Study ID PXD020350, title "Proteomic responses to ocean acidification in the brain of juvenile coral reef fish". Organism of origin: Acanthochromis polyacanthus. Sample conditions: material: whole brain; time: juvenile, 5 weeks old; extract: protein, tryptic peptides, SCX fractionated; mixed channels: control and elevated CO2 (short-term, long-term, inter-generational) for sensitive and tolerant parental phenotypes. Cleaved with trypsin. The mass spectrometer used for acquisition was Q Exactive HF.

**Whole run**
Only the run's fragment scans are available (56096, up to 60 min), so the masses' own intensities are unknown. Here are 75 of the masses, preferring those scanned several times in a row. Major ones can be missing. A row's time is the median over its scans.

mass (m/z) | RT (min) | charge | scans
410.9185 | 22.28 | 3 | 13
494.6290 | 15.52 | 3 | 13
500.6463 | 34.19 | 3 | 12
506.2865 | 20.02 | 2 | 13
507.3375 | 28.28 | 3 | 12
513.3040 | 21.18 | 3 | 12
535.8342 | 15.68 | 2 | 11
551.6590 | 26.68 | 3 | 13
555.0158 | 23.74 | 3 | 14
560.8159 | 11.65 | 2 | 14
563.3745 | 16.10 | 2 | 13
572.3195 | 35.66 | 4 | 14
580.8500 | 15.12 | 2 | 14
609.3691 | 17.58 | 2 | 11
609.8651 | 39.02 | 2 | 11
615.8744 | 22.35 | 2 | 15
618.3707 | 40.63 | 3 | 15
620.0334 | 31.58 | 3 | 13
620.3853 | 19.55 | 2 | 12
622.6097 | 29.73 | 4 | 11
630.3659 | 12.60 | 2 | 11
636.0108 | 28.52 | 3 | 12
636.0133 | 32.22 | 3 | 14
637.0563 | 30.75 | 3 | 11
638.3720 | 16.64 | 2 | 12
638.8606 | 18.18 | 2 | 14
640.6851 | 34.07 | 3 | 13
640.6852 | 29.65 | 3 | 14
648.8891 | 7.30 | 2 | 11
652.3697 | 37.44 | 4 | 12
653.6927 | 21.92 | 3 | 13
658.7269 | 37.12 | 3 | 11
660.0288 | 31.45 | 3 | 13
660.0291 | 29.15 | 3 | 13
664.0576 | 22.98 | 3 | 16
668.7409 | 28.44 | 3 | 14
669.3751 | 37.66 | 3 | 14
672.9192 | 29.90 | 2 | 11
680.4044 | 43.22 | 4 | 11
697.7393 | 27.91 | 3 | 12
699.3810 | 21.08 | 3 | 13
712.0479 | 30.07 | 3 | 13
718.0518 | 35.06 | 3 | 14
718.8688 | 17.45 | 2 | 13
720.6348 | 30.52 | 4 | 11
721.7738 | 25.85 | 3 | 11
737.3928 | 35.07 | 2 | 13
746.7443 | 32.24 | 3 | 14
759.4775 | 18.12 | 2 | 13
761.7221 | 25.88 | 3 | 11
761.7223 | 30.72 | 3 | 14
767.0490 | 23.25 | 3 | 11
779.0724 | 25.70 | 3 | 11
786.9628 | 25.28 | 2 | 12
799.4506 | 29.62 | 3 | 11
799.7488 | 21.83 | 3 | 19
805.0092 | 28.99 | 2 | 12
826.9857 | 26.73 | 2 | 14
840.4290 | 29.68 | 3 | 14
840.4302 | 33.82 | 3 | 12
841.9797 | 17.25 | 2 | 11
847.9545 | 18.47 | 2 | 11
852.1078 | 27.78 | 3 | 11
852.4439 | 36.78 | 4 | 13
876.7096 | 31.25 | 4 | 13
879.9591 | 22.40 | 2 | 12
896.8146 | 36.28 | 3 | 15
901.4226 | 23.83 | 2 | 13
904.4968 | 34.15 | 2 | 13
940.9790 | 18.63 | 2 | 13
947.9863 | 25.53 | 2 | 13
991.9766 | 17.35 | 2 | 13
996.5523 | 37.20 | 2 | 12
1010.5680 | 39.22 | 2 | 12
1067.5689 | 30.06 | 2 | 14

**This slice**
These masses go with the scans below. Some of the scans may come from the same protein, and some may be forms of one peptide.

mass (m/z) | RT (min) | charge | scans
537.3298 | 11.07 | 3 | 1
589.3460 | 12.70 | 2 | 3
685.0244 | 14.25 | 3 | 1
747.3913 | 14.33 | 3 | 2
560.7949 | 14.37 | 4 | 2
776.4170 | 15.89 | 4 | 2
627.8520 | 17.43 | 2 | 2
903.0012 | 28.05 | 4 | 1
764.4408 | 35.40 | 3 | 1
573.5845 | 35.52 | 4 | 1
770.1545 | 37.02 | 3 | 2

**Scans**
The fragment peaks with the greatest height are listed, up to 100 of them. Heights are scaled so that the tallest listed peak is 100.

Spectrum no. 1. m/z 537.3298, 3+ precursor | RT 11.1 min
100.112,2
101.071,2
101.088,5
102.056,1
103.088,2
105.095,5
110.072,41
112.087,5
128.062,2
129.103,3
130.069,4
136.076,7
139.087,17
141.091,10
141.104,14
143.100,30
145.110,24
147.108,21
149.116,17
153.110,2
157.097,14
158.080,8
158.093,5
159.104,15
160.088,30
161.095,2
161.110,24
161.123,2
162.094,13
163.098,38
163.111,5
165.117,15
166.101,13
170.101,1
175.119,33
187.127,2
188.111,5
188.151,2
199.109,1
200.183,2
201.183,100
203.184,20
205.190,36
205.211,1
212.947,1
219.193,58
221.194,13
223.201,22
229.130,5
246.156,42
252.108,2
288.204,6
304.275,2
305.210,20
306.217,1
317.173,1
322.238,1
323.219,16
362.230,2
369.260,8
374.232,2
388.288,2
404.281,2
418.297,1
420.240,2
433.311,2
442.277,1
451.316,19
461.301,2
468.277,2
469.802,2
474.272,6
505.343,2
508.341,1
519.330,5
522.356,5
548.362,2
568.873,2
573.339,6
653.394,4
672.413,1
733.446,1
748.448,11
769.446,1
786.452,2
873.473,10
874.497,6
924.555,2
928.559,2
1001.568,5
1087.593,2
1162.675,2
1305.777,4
Best match: [iTRAQ8plex]-K[iTRAQ8plex]SNVVVEAR
Est. probability: 0.90
Assigned peaks:
mz,ion
102.06,immonium E
112.09,immonium R-NH3
158.09,y1-NH3
175.12,y1
229.13,y2-NH3
246.16,y2
369.26,b1(2+)
469.80,b3(2+)
474.27,y4
519.33,b4(2+)
568.87,b5(2+)
573.34,y5
672.41,y6
786.45,y7
873.47,y8

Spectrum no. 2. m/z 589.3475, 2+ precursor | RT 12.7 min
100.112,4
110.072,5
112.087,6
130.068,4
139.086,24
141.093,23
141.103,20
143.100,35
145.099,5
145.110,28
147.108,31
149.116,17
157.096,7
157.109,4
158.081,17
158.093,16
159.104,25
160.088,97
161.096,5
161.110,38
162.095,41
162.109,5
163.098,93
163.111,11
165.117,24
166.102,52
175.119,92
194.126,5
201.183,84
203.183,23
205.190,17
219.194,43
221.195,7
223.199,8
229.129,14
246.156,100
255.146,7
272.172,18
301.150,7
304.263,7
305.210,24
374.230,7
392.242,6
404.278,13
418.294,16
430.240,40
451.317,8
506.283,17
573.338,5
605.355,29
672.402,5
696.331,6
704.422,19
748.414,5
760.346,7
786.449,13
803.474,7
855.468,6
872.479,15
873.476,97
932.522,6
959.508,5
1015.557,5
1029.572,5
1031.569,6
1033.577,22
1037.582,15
Compared with scan 1, the neutral mass is about 432.29 Da lighter. The peaks in common include scan 1's y1, y2, y5, y6 and y7.
Best match: [iTRAQ8plex]-SNVVVEAR
Est. probability: 0.99
Assigned peaks:
mz,ion
112.09,immonium R-NH3
157.11,y1-H2O
158.09,y1-NH3
175.12,y1
229.13,y2-NH3
246.16,y2
305.21,intact tag
392.24,b1
506.28,b2
573.34,y5
605.36,b3
672.40,y6
704.42,b4
786.45,y7
932.52,b6

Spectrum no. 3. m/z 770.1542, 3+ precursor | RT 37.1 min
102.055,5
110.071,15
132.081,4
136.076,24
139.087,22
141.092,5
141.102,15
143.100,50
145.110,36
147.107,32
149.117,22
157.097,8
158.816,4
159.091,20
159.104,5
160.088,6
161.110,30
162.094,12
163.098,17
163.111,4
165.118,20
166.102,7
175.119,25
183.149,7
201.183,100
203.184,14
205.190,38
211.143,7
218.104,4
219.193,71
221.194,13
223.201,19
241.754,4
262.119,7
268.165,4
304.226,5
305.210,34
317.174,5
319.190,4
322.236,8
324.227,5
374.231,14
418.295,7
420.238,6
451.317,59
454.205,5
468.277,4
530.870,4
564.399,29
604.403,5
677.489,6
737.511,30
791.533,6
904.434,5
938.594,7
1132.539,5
Best match: [iTRAQ8plex]-K[iTRAQ8plex]PLLFYFNILK[iTRAQ8plex]
Est. probability: 0.98
Assigned peaks:
mz,ion
136.08,immonium Y
305.21,intact tag
451.32,y1
530.87,b4(2+)
564.40,y2
604.40,b5(2+)
677.49,y3
737.51,b1
791.53,y4
938.59,y5

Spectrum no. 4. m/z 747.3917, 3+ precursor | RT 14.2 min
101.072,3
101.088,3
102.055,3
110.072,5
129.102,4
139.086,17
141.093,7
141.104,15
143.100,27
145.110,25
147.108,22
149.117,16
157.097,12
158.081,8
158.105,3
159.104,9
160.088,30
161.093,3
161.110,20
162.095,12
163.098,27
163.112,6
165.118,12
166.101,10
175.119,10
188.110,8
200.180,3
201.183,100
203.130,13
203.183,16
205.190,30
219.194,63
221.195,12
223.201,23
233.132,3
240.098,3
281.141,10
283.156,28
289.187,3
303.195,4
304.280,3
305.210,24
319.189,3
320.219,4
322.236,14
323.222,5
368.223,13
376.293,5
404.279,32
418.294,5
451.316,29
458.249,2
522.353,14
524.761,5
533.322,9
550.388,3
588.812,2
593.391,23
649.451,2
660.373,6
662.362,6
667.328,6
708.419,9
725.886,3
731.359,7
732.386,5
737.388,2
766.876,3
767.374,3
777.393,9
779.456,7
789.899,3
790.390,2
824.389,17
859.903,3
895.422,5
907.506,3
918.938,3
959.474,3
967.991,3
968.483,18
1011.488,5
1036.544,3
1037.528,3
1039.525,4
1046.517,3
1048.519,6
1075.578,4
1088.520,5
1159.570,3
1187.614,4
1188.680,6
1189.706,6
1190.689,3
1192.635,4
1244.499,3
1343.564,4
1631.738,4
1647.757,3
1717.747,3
Best match: [iTRAQ8plex]-VEEDRDGVEQADAAK[iTRAQ8plex]
Est. probability: 0.99
Assigned peaks:
mz,ion
101.07,immonium Q
102.06,immonium E
305.21,intact tag
404.28,b1
451.32,y1
458.25,b5-H2O(2+)
522.35,y2
524.76,b6(2+)
533.32,b2
593.39,y3
662.36,b3
667.33,b9(2+)
708.42,y4
731.36,b10(2+)
732.39,y11(2+)
766.88,b11(2+)
767.37,b11(2+) isotope
777.39,b4
779.46,y5
789.90,y12(2+)
824.39,b12(2+)
859.90,b13(2+)
895.42,b14(2+)
907.51,y6
918.94,y14(2+)
1036.54,y7
1048.52,b6
1088.52,b7-NH3
1192.64,y9
1647.76,b12

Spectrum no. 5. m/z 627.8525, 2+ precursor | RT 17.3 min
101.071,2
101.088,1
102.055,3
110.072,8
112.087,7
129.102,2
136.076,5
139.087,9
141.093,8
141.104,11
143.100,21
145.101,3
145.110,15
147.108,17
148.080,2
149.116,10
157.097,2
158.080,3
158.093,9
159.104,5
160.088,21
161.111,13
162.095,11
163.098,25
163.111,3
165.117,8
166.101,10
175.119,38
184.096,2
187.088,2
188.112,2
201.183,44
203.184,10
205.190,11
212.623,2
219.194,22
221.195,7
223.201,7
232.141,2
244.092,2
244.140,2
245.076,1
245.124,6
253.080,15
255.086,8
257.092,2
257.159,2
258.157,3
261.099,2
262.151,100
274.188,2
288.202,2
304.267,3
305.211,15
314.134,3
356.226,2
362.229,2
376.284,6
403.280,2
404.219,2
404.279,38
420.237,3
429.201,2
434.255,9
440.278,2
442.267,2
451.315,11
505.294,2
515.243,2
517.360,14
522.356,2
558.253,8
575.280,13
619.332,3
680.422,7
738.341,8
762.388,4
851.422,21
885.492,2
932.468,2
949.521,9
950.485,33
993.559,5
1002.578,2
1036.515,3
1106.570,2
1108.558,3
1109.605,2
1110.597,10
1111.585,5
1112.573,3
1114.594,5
Best match: [iTRAQ8plex]-VIYPTDSR
Est. probability: 0.99
Assigned peaks:
mz,ion
112.09,immonium R-NH3
136.08,immonium Y
158.09,y1-NH3
175.12,y1
244.14,y2-H2O
245.12,y2-NH3
262.15,y2
305.21,intact tag
314.13,int. PTD
376.28,a1
404.28,b1
517.36,b2
558.25,y5-NH3
575.28,y5
619.33,p-NH3(2+)
680.42,b3
738.34,y6
851.42,y7
993.56,b6

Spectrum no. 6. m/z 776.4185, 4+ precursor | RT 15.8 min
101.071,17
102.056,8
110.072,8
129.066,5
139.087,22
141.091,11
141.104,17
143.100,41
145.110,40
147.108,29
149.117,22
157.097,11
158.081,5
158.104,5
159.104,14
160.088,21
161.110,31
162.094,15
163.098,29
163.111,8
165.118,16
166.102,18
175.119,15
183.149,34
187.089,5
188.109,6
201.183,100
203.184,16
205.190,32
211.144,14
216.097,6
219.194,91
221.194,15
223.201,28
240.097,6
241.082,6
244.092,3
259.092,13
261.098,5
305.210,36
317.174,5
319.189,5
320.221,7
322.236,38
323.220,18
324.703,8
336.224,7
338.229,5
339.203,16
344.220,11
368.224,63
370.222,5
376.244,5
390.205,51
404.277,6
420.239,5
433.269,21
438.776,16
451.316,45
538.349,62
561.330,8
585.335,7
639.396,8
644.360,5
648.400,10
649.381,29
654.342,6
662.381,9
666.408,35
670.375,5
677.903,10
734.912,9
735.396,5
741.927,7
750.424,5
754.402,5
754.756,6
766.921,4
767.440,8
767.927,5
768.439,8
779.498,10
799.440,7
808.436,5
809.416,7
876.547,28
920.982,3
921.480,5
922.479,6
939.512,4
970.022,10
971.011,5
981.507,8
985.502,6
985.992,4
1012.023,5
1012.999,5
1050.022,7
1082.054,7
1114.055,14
Best match: [iTRAQ8plex]-QQTM[Oxidation]LK[iTRAQ8plex]QDNEEEQPLQSK[iTRAQ8plex]
Est. probability: 0.99
Assigned peaks:
mz,ion
101.07,immonium Q
102.06,immonium E
305.21,intact tag
324.70,y3-H2O(2+)
339.20,int. QPL
433.27,b1
438.78,y5(2+)
451.32,y1
538.35,y2
561.33,b2
644.36,b3-H2O
648.40,y3-H2O
649.38,y3-NH3
662.38,b3
666.41,y3
677.90,b6(2+)
741.93,b7(2+)
779.50,y4
799.44,b8(2+)
809.42,b4
876.55,y5
920.98,b10(2+)
921.48,b10(2+) isotope
922.48,b5
985.50,b11(2+)
1050.02,b12(2+)
1114.06,b13(2+)

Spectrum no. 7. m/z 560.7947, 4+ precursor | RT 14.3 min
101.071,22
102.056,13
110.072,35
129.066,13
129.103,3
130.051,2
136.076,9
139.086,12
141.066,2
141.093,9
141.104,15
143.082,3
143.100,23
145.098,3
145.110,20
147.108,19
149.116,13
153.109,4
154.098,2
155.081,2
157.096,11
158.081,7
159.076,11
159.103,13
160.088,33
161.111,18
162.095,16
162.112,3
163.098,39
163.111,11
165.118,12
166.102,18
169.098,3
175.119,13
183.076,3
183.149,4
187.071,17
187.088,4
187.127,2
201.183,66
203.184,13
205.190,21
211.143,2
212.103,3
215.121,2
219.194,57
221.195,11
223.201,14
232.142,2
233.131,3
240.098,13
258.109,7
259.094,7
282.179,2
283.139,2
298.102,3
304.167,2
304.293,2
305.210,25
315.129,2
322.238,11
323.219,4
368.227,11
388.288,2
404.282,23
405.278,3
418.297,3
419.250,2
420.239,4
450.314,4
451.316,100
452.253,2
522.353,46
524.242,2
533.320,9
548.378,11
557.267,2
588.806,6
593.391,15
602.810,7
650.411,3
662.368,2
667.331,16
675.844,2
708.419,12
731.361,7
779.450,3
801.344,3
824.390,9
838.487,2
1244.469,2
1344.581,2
The same neutral mass as scan 4, at another charge and at about the same time. Shared peaks include scan 4's b9(2+), b10(2+), b12(2+), y1, y2, y3, y4 and y5.
Best match: [iTRAQ8plex]-VEEDRDGVEQADAAK[iTRAQ8plex]
Est. probability: 0.99
Assigned peaks:
mz,ion
101.07,immonium Q
102.06,immonium E
258.11,int. ADA
305.21,intact tag
315.13,int. QAD
404.28,b1
451.32,y1
522.35,y2
533.32,b2
593.39,y3
602.81,b8(2+)
662.37,b3
667.33,b9(2+)
708.42,y4
731.36,b10(2+)
779.45,y5
824.39,b12(2+)

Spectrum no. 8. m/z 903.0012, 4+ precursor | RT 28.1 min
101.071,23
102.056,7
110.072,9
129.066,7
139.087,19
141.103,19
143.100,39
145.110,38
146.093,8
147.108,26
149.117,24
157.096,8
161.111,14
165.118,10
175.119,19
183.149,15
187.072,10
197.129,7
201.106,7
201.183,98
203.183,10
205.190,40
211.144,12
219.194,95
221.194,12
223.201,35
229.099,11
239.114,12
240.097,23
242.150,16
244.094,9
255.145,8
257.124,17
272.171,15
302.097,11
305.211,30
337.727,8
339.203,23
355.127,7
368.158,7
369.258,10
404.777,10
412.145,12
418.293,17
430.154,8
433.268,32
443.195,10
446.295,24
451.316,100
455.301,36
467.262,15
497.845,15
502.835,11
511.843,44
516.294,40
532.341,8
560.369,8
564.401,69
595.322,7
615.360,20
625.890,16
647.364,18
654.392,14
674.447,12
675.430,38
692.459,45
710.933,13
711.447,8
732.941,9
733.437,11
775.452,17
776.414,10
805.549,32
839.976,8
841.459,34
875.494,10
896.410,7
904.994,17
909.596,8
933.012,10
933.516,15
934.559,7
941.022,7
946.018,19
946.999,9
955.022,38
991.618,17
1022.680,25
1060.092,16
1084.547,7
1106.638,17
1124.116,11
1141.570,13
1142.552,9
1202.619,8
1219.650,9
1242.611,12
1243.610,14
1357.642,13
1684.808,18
Best match: [iTRAQ8plex]-QVDEVK[iTRAQ8plex]LEEETPLQQQDGEIQLK[iTRAQ8plex]
Est. probability: 0.99
Assigned peaks:
mz,ion
101.07,immonium Q
102.06,immonium E
302.10,int. DGE
305.21,intact tag
339.20,int. PLQ
430.15,int. QDGE
433.27,b1
451.32,y1
467.26,int. PLQQ
532.34,b2
564.40,y2
595.32,int. PLQQQ
647.36,b3
654.39,b6(2+)
674.45,y3-H2O
675.43,y3-NH3
692.46,y3
710.93,b7(2+)
775.45,b8(2+)
776.41,b4
805.55,y4
839.98,b9(2+)
875.49,b5
946.02,b11-H2O(2+)
955.02,b11(2+)
991.62,y6
1060.09,b13(2+)
1106.64,y7
1124.12,b14(2+)
Probably mixed in: [iTRAQ8plex]-K[iTRAQ8plex]ATIPMVDTGENPEVPFPR [z=3] - y1 175.12, y2 272.17, y4 516.29, y5 615.36, y7 841.46, b3 909.60, b4 1022.68, y9 1084.55, y10 1141.57, y11 1242.61, y12 1357.64, y15 1684.81

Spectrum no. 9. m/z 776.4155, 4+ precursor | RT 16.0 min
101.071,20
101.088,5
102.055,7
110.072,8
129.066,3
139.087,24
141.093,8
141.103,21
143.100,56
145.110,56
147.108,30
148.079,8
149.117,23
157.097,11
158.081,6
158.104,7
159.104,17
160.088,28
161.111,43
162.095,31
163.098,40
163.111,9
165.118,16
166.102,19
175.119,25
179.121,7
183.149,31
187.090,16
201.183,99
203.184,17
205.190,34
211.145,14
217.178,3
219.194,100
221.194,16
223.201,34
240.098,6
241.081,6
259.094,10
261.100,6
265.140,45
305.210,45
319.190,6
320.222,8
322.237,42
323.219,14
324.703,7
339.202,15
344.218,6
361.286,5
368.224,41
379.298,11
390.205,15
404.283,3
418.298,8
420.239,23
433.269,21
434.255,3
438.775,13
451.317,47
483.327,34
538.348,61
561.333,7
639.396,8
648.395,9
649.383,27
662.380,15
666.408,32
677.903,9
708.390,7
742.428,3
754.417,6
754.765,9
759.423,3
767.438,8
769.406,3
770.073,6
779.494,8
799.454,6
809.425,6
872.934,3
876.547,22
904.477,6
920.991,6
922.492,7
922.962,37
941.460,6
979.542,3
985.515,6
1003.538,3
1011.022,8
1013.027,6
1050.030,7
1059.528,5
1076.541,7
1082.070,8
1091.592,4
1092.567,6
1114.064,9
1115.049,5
Same precursor as scan 6 and at about the same time. Recurring here: scan 6's b12(2+), b13(2+), y1, y2, y3, y4, y5 and y5(2+).
Best match: [iTRAQ8plex]-QQTM[Oxidation]LK[iTRAQ8plex]QDNEEEQPLQSK[iTRAQ8plex]
Est. probability: 0.99
Assigned peaks:
mz,ion
101.07,immonium Q
102.06,immonium E
305.21,intact tag
324.70,y3-H2O(2+)
433.27,b1
438.78,y5(2+)
451.32,y1
538.35,y2
561.33,b2
648.40,y3-H2O
649.38,y3-NH3
662.38,b3
666.41,y3
677.90,b6(2+)
779.49,y4
799.45,b8(2+)
809.43,b4
876.55,y5
904.48,b5-H2O
920.99,b10(2+)
922.49,b5
985.52,b11(2+)
1050.03,b12(2+)
1082.07,y13-H2O(2+)
1114.06,b13(2+)

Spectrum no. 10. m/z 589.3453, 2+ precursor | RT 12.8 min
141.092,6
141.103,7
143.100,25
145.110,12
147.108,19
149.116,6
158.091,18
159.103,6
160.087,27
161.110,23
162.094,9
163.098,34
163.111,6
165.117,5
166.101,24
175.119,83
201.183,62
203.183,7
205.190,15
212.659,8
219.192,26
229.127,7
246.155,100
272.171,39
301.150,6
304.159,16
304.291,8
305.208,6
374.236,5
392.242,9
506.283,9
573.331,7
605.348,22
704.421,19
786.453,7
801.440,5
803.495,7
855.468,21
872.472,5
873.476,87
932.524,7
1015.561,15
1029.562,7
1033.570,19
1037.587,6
Same precursor as scan 2 and at about the same time. The peaks in common include that scan's b2, b3, b4, b6, y1, y2, y5 and y7.
Best match: [iTRAQ8plex]-SNVVVEAR
Est. probability: 0.99
Assigned peaks:
mz,ion
158.09,y1-NH3
175.12,y1
229.13,y2-NH3
246.16,y2
392.24,b1
506.28,b2
573.33,y5
605.35,b3
704.42,b4
786.45,y7
803.50,b5
932.52,b6

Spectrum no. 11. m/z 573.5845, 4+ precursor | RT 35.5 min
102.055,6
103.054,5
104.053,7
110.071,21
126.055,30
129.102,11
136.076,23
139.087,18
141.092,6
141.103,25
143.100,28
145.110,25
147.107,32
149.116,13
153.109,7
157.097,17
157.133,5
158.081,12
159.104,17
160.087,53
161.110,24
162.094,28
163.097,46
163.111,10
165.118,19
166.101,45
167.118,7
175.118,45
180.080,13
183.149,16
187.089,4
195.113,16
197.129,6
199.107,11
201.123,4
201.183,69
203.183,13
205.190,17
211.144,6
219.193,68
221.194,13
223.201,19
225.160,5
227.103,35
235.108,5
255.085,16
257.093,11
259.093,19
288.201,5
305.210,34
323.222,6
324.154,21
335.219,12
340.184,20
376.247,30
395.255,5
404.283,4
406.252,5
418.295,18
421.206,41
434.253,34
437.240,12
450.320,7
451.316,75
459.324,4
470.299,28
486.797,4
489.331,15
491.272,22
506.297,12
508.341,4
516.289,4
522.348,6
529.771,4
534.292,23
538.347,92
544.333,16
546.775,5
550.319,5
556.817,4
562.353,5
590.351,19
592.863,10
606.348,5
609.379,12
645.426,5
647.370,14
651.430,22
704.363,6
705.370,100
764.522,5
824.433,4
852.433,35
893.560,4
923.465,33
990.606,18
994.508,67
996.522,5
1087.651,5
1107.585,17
Best match: [iTRAQ8plex]-EGVDFAALPPPELLSK[iTRAQ8plex]
Est. probability: 0.99
Assigned peaks:
mz,ion
102.06,immonium E
305.21,intact tag
324.15,int. PPE
340.18,int. PEL
406.25,a1
421.21,int. PPPE
434.25,b1
437.24,int. PPEL
451.32,y1
486.80,y6-H2O(2+)
491.27,b2
534.29,int. PPPEL
538.35,y2
544.33,y7(2+)
550.32,int. PPELL
562.35,a3
590.35,b3
592.86,y8(2+)
647.37,int. PPPELL
651.43,y3
705.37,b4
764.52,y4
852.43,b5
893.56,y5
923.47,b6
990.61,y6
994.51,b7
1087.65,y7
1107.59,b8

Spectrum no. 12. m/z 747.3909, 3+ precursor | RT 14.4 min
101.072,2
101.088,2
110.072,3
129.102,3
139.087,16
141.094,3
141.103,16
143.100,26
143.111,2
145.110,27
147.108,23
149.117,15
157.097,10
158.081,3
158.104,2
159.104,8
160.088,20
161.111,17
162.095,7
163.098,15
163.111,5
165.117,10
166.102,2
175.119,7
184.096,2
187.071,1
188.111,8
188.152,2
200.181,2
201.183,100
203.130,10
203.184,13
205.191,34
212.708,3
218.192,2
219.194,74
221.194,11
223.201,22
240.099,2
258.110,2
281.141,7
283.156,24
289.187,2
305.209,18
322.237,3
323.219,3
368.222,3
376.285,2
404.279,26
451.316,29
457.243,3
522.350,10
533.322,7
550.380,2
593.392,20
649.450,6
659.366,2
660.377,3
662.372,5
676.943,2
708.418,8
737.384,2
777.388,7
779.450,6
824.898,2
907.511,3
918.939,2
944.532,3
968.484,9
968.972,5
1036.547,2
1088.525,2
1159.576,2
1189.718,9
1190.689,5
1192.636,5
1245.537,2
Same neutral mass as scan 7, in a different charge state and at about the same time. Recurring here: scan 7's b1, b2, b3, y1, y2, y3, y4 and y5.
Best match: [iTRAQ8plex]-VEEDRDGVEQADAAK[iTRAQ8plex]
Est. probability: 0.99
Assigned peaks:
mz,ion
101.07,immonium Q
305.21,intact tag
376.29,a1
404.28,b1
451.32,y1
522.35,y2
533.32,b2
593.39,y3
662.37,b3
708.42,y4
777.39,b4
779.45,y5
907.51,y6
918.94,y14(2+)
1036.55,y7
1088.53,b7-NH3
1192.64,y9

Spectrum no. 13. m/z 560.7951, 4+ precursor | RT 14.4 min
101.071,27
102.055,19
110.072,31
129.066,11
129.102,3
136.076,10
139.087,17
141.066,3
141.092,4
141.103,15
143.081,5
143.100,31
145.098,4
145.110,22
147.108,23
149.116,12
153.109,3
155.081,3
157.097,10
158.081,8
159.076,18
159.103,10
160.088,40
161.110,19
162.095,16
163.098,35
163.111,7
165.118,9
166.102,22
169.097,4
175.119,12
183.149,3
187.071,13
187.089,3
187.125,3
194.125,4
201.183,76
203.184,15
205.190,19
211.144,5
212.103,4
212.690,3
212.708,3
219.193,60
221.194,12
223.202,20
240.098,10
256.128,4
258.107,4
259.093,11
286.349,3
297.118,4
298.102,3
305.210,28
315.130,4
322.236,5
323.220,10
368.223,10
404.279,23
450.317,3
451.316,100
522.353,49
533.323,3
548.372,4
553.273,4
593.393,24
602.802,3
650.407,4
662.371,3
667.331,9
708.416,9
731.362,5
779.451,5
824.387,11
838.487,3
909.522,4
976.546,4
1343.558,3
The same neutral mass as scan 12, at another charge and at about the same time. Recurring here: that scan's b1, b2, b3, y1, y2, y3, y4 and y5.
Best match: [iTRAQ8plex]-VEEDRDGVEQADAAK[iTRAQ8plex]
Est. probability: 0.99
Assigned peaks:
mz,ion
101.07,immonium Q
102.06,immonium E
258.11,int. ADA
305.21,intact tag
315.13,int. QAD
404.28,b1
451.32,y1
522.35,y2
533.32,b2
553.27,b7(2+)
593.39,y3
602.80,b8(2+)
662.37,b3
667.33,b9(2+)
708.42,y4
731.36,b10(2+)
779.45,y5
824.39,b12(2+)

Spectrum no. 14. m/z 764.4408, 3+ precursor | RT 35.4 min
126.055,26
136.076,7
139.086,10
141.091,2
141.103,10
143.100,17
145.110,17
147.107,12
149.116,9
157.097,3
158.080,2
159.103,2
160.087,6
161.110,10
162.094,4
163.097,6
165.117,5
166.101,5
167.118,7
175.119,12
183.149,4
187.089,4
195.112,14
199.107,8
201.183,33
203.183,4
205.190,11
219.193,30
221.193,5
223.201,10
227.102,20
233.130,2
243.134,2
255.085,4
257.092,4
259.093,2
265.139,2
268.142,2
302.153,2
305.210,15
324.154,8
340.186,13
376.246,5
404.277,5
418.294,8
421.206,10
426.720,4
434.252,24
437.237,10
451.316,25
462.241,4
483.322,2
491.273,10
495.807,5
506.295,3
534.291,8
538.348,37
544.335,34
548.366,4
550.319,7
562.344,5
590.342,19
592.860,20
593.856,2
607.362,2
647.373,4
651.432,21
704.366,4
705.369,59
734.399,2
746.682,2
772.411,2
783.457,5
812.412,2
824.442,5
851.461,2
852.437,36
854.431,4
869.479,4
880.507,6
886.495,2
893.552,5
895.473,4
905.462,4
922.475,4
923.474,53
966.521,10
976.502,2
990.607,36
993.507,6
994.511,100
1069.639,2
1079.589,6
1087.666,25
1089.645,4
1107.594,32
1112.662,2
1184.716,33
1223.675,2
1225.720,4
Same neutral mass as scan 11, at another charge and at about the same time. Shared peaks include scan 11's y1, y2, y3, y5, y6, y7, y7(2+) and y8(2+).
Best match: [iTRAQ8plex]-EGVDFAALPPPELLSK[iTRAQ8plex]
Est. probability: 0.99
Assigned peaks:
mz,ion
157.10,int. GV
167.12,int. PP-CO
195.11,int. PP
199.11,int. PE-CO
227.10,int. PE
243.13,int. EL
305.21,intact tag
324.15,int. PPE
340.19,int. PEL
421.21,int. PPPE
434.25,b1
437.24,int. PPEL
451.32,y1
491.27,b2
495.81,y6(2+)
534.29,int. PPPEL
538.35,y2
544.34,y7(2+)
550.32,int. PPELL
562.34,a3
590.34,b3
592.86,y8(2+)
647.37,int. PPPELL
651.43,y3
705.37,b4
824.44,a5
852.44,b5
893.55,y5
895.47,a6
905.46,b6-H2O
923.47,b6
966.52,a7
976.50,b7-H2O
990.61,y6
994.51,b7
1087.67,y7
1107.59,b8
1184.72,y8

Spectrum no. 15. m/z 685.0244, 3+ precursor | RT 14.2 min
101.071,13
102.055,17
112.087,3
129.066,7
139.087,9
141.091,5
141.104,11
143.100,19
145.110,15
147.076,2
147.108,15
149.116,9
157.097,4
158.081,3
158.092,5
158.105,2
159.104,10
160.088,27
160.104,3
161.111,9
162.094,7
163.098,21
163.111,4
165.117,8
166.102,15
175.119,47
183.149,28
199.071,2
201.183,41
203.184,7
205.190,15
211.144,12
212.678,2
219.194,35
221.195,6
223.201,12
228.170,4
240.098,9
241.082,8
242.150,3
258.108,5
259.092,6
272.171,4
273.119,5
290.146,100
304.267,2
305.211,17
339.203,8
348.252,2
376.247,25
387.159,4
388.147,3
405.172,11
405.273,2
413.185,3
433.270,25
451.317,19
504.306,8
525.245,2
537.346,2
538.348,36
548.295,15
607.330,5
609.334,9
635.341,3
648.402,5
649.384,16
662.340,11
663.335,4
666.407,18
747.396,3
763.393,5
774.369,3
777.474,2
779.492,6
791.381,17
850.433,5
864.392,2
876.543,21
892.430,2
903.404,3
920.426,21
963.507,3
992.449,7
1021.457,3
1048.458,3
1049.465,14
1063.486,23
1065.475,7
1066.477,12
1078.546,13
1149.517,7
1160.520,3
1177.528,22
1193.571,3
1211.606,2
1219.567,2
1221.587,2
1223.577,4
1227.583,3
Relative to scan 9, this peptide measures about 1049.58 Da lighter. Recurring here: that scan's b1, y1, y2, y3, y4 and y5.
Best match: [iTRAQ8plex]-QDNEEEQPLQSK[iTRAQ8plex]
Est. probability: 0.99
Assigned peaks:
mz,ion
101.07,immonium Q
102.06,immonium E
305.21,intact tag
339.20,int. QPL
405.27,a1
433.27,b1
451.32,y1
538.35,y2
548.30,b2
648.40,y3-H2O
649.38,y3-NH3
662.34,b3
666.41,y3
779.49,y4
791.38,b4
876.54,y5
892.43,a5
903.40,b5-NH3
920.43,b5
1049.47,b6
1177.53,b7

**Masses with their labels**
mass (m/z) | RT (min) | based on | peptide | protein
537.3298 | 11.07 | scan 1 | [iTRAQ8plex]-K[iTRAQ8plex]SNVVVEAR | Choline transporter-like protein 2 (A0A3Q1FEN0)
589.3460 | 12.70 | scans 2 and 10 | [iTRAQ8plex]-SNVVVEAR | Choline transporter-like protein 2 (A0A3Q1FEN0)
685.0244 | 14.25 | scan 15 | [iTRAQ8plex]-QDNEEEQPLQSK[iTRAQ8plex] | Choline transporter-like protein 2 (A0A3Q1FEN0)
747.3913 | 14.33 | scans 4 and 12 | [iTRAQ8plex]-VEEDRDGVEQADAAK[iTRAQ8plex] | Choline transporter-like protein 2 (A0A3Q1FEN0)
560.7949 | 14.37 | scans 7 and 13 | [iTRAQ8plex]-VEEDRDGVEQADAAK[iTRAQ8plex] | Choline transporter-like protein 2 (A0A3Q1FEN0)
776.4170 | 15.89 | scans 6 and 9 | [iTRAQ8plex]-QQTM[Oxidation]LK[iTRAQ8plex]QDNEEEQPLQSK[iTRAQ8plex] | Choline transporter-like protein 2 (A0A3Q1FEN0)
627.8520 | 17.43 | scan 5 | [iTRAQ8plex]-VIYPTDSR | Choline transporter-like protein 2 (A0A3Q1FEN0)
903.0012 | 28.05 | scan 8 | [iTRAQ8plex]-QVDEVK[iTRAQ8plex]LEEETPLQQQDGEIQLK[iTRAQ8plex] | Choline transporter-like protein 2 (A0A3Q1FEN0)
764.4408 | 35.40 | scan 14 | [iTRAQ8plex]-EGVDFAALPPPELLSK[iTRAQ8plex] | Choline transporter-like protein 2 (A0A3Q1FEN0)
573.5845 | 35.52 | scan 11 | [iTRAQ8plex]-EGVDFAALPPPELLSK[iTRAQ8plex] | Choline transporter-like protein 2 (A0A3Q1FEN0)
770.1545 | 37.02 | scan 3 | [iTRAQ8plex]-K[iTRAQ8plex]PLLFYFNILK[iTRAQ8plex] | Choline transporter-like protein 2 (A0A3Q1FEN0)

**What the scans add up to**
- Scans 1, 2, 3, 4, 5, 6, 7, 8, 9, 10, 11, 12, 13, 14 and 15: 9 peptides of Choline transporter-like protein 2 (A0A3Q1FEN0). These scans cover residues 63-70, 84-94, 143-158, 214-222 and 706-761 of its 838 residues.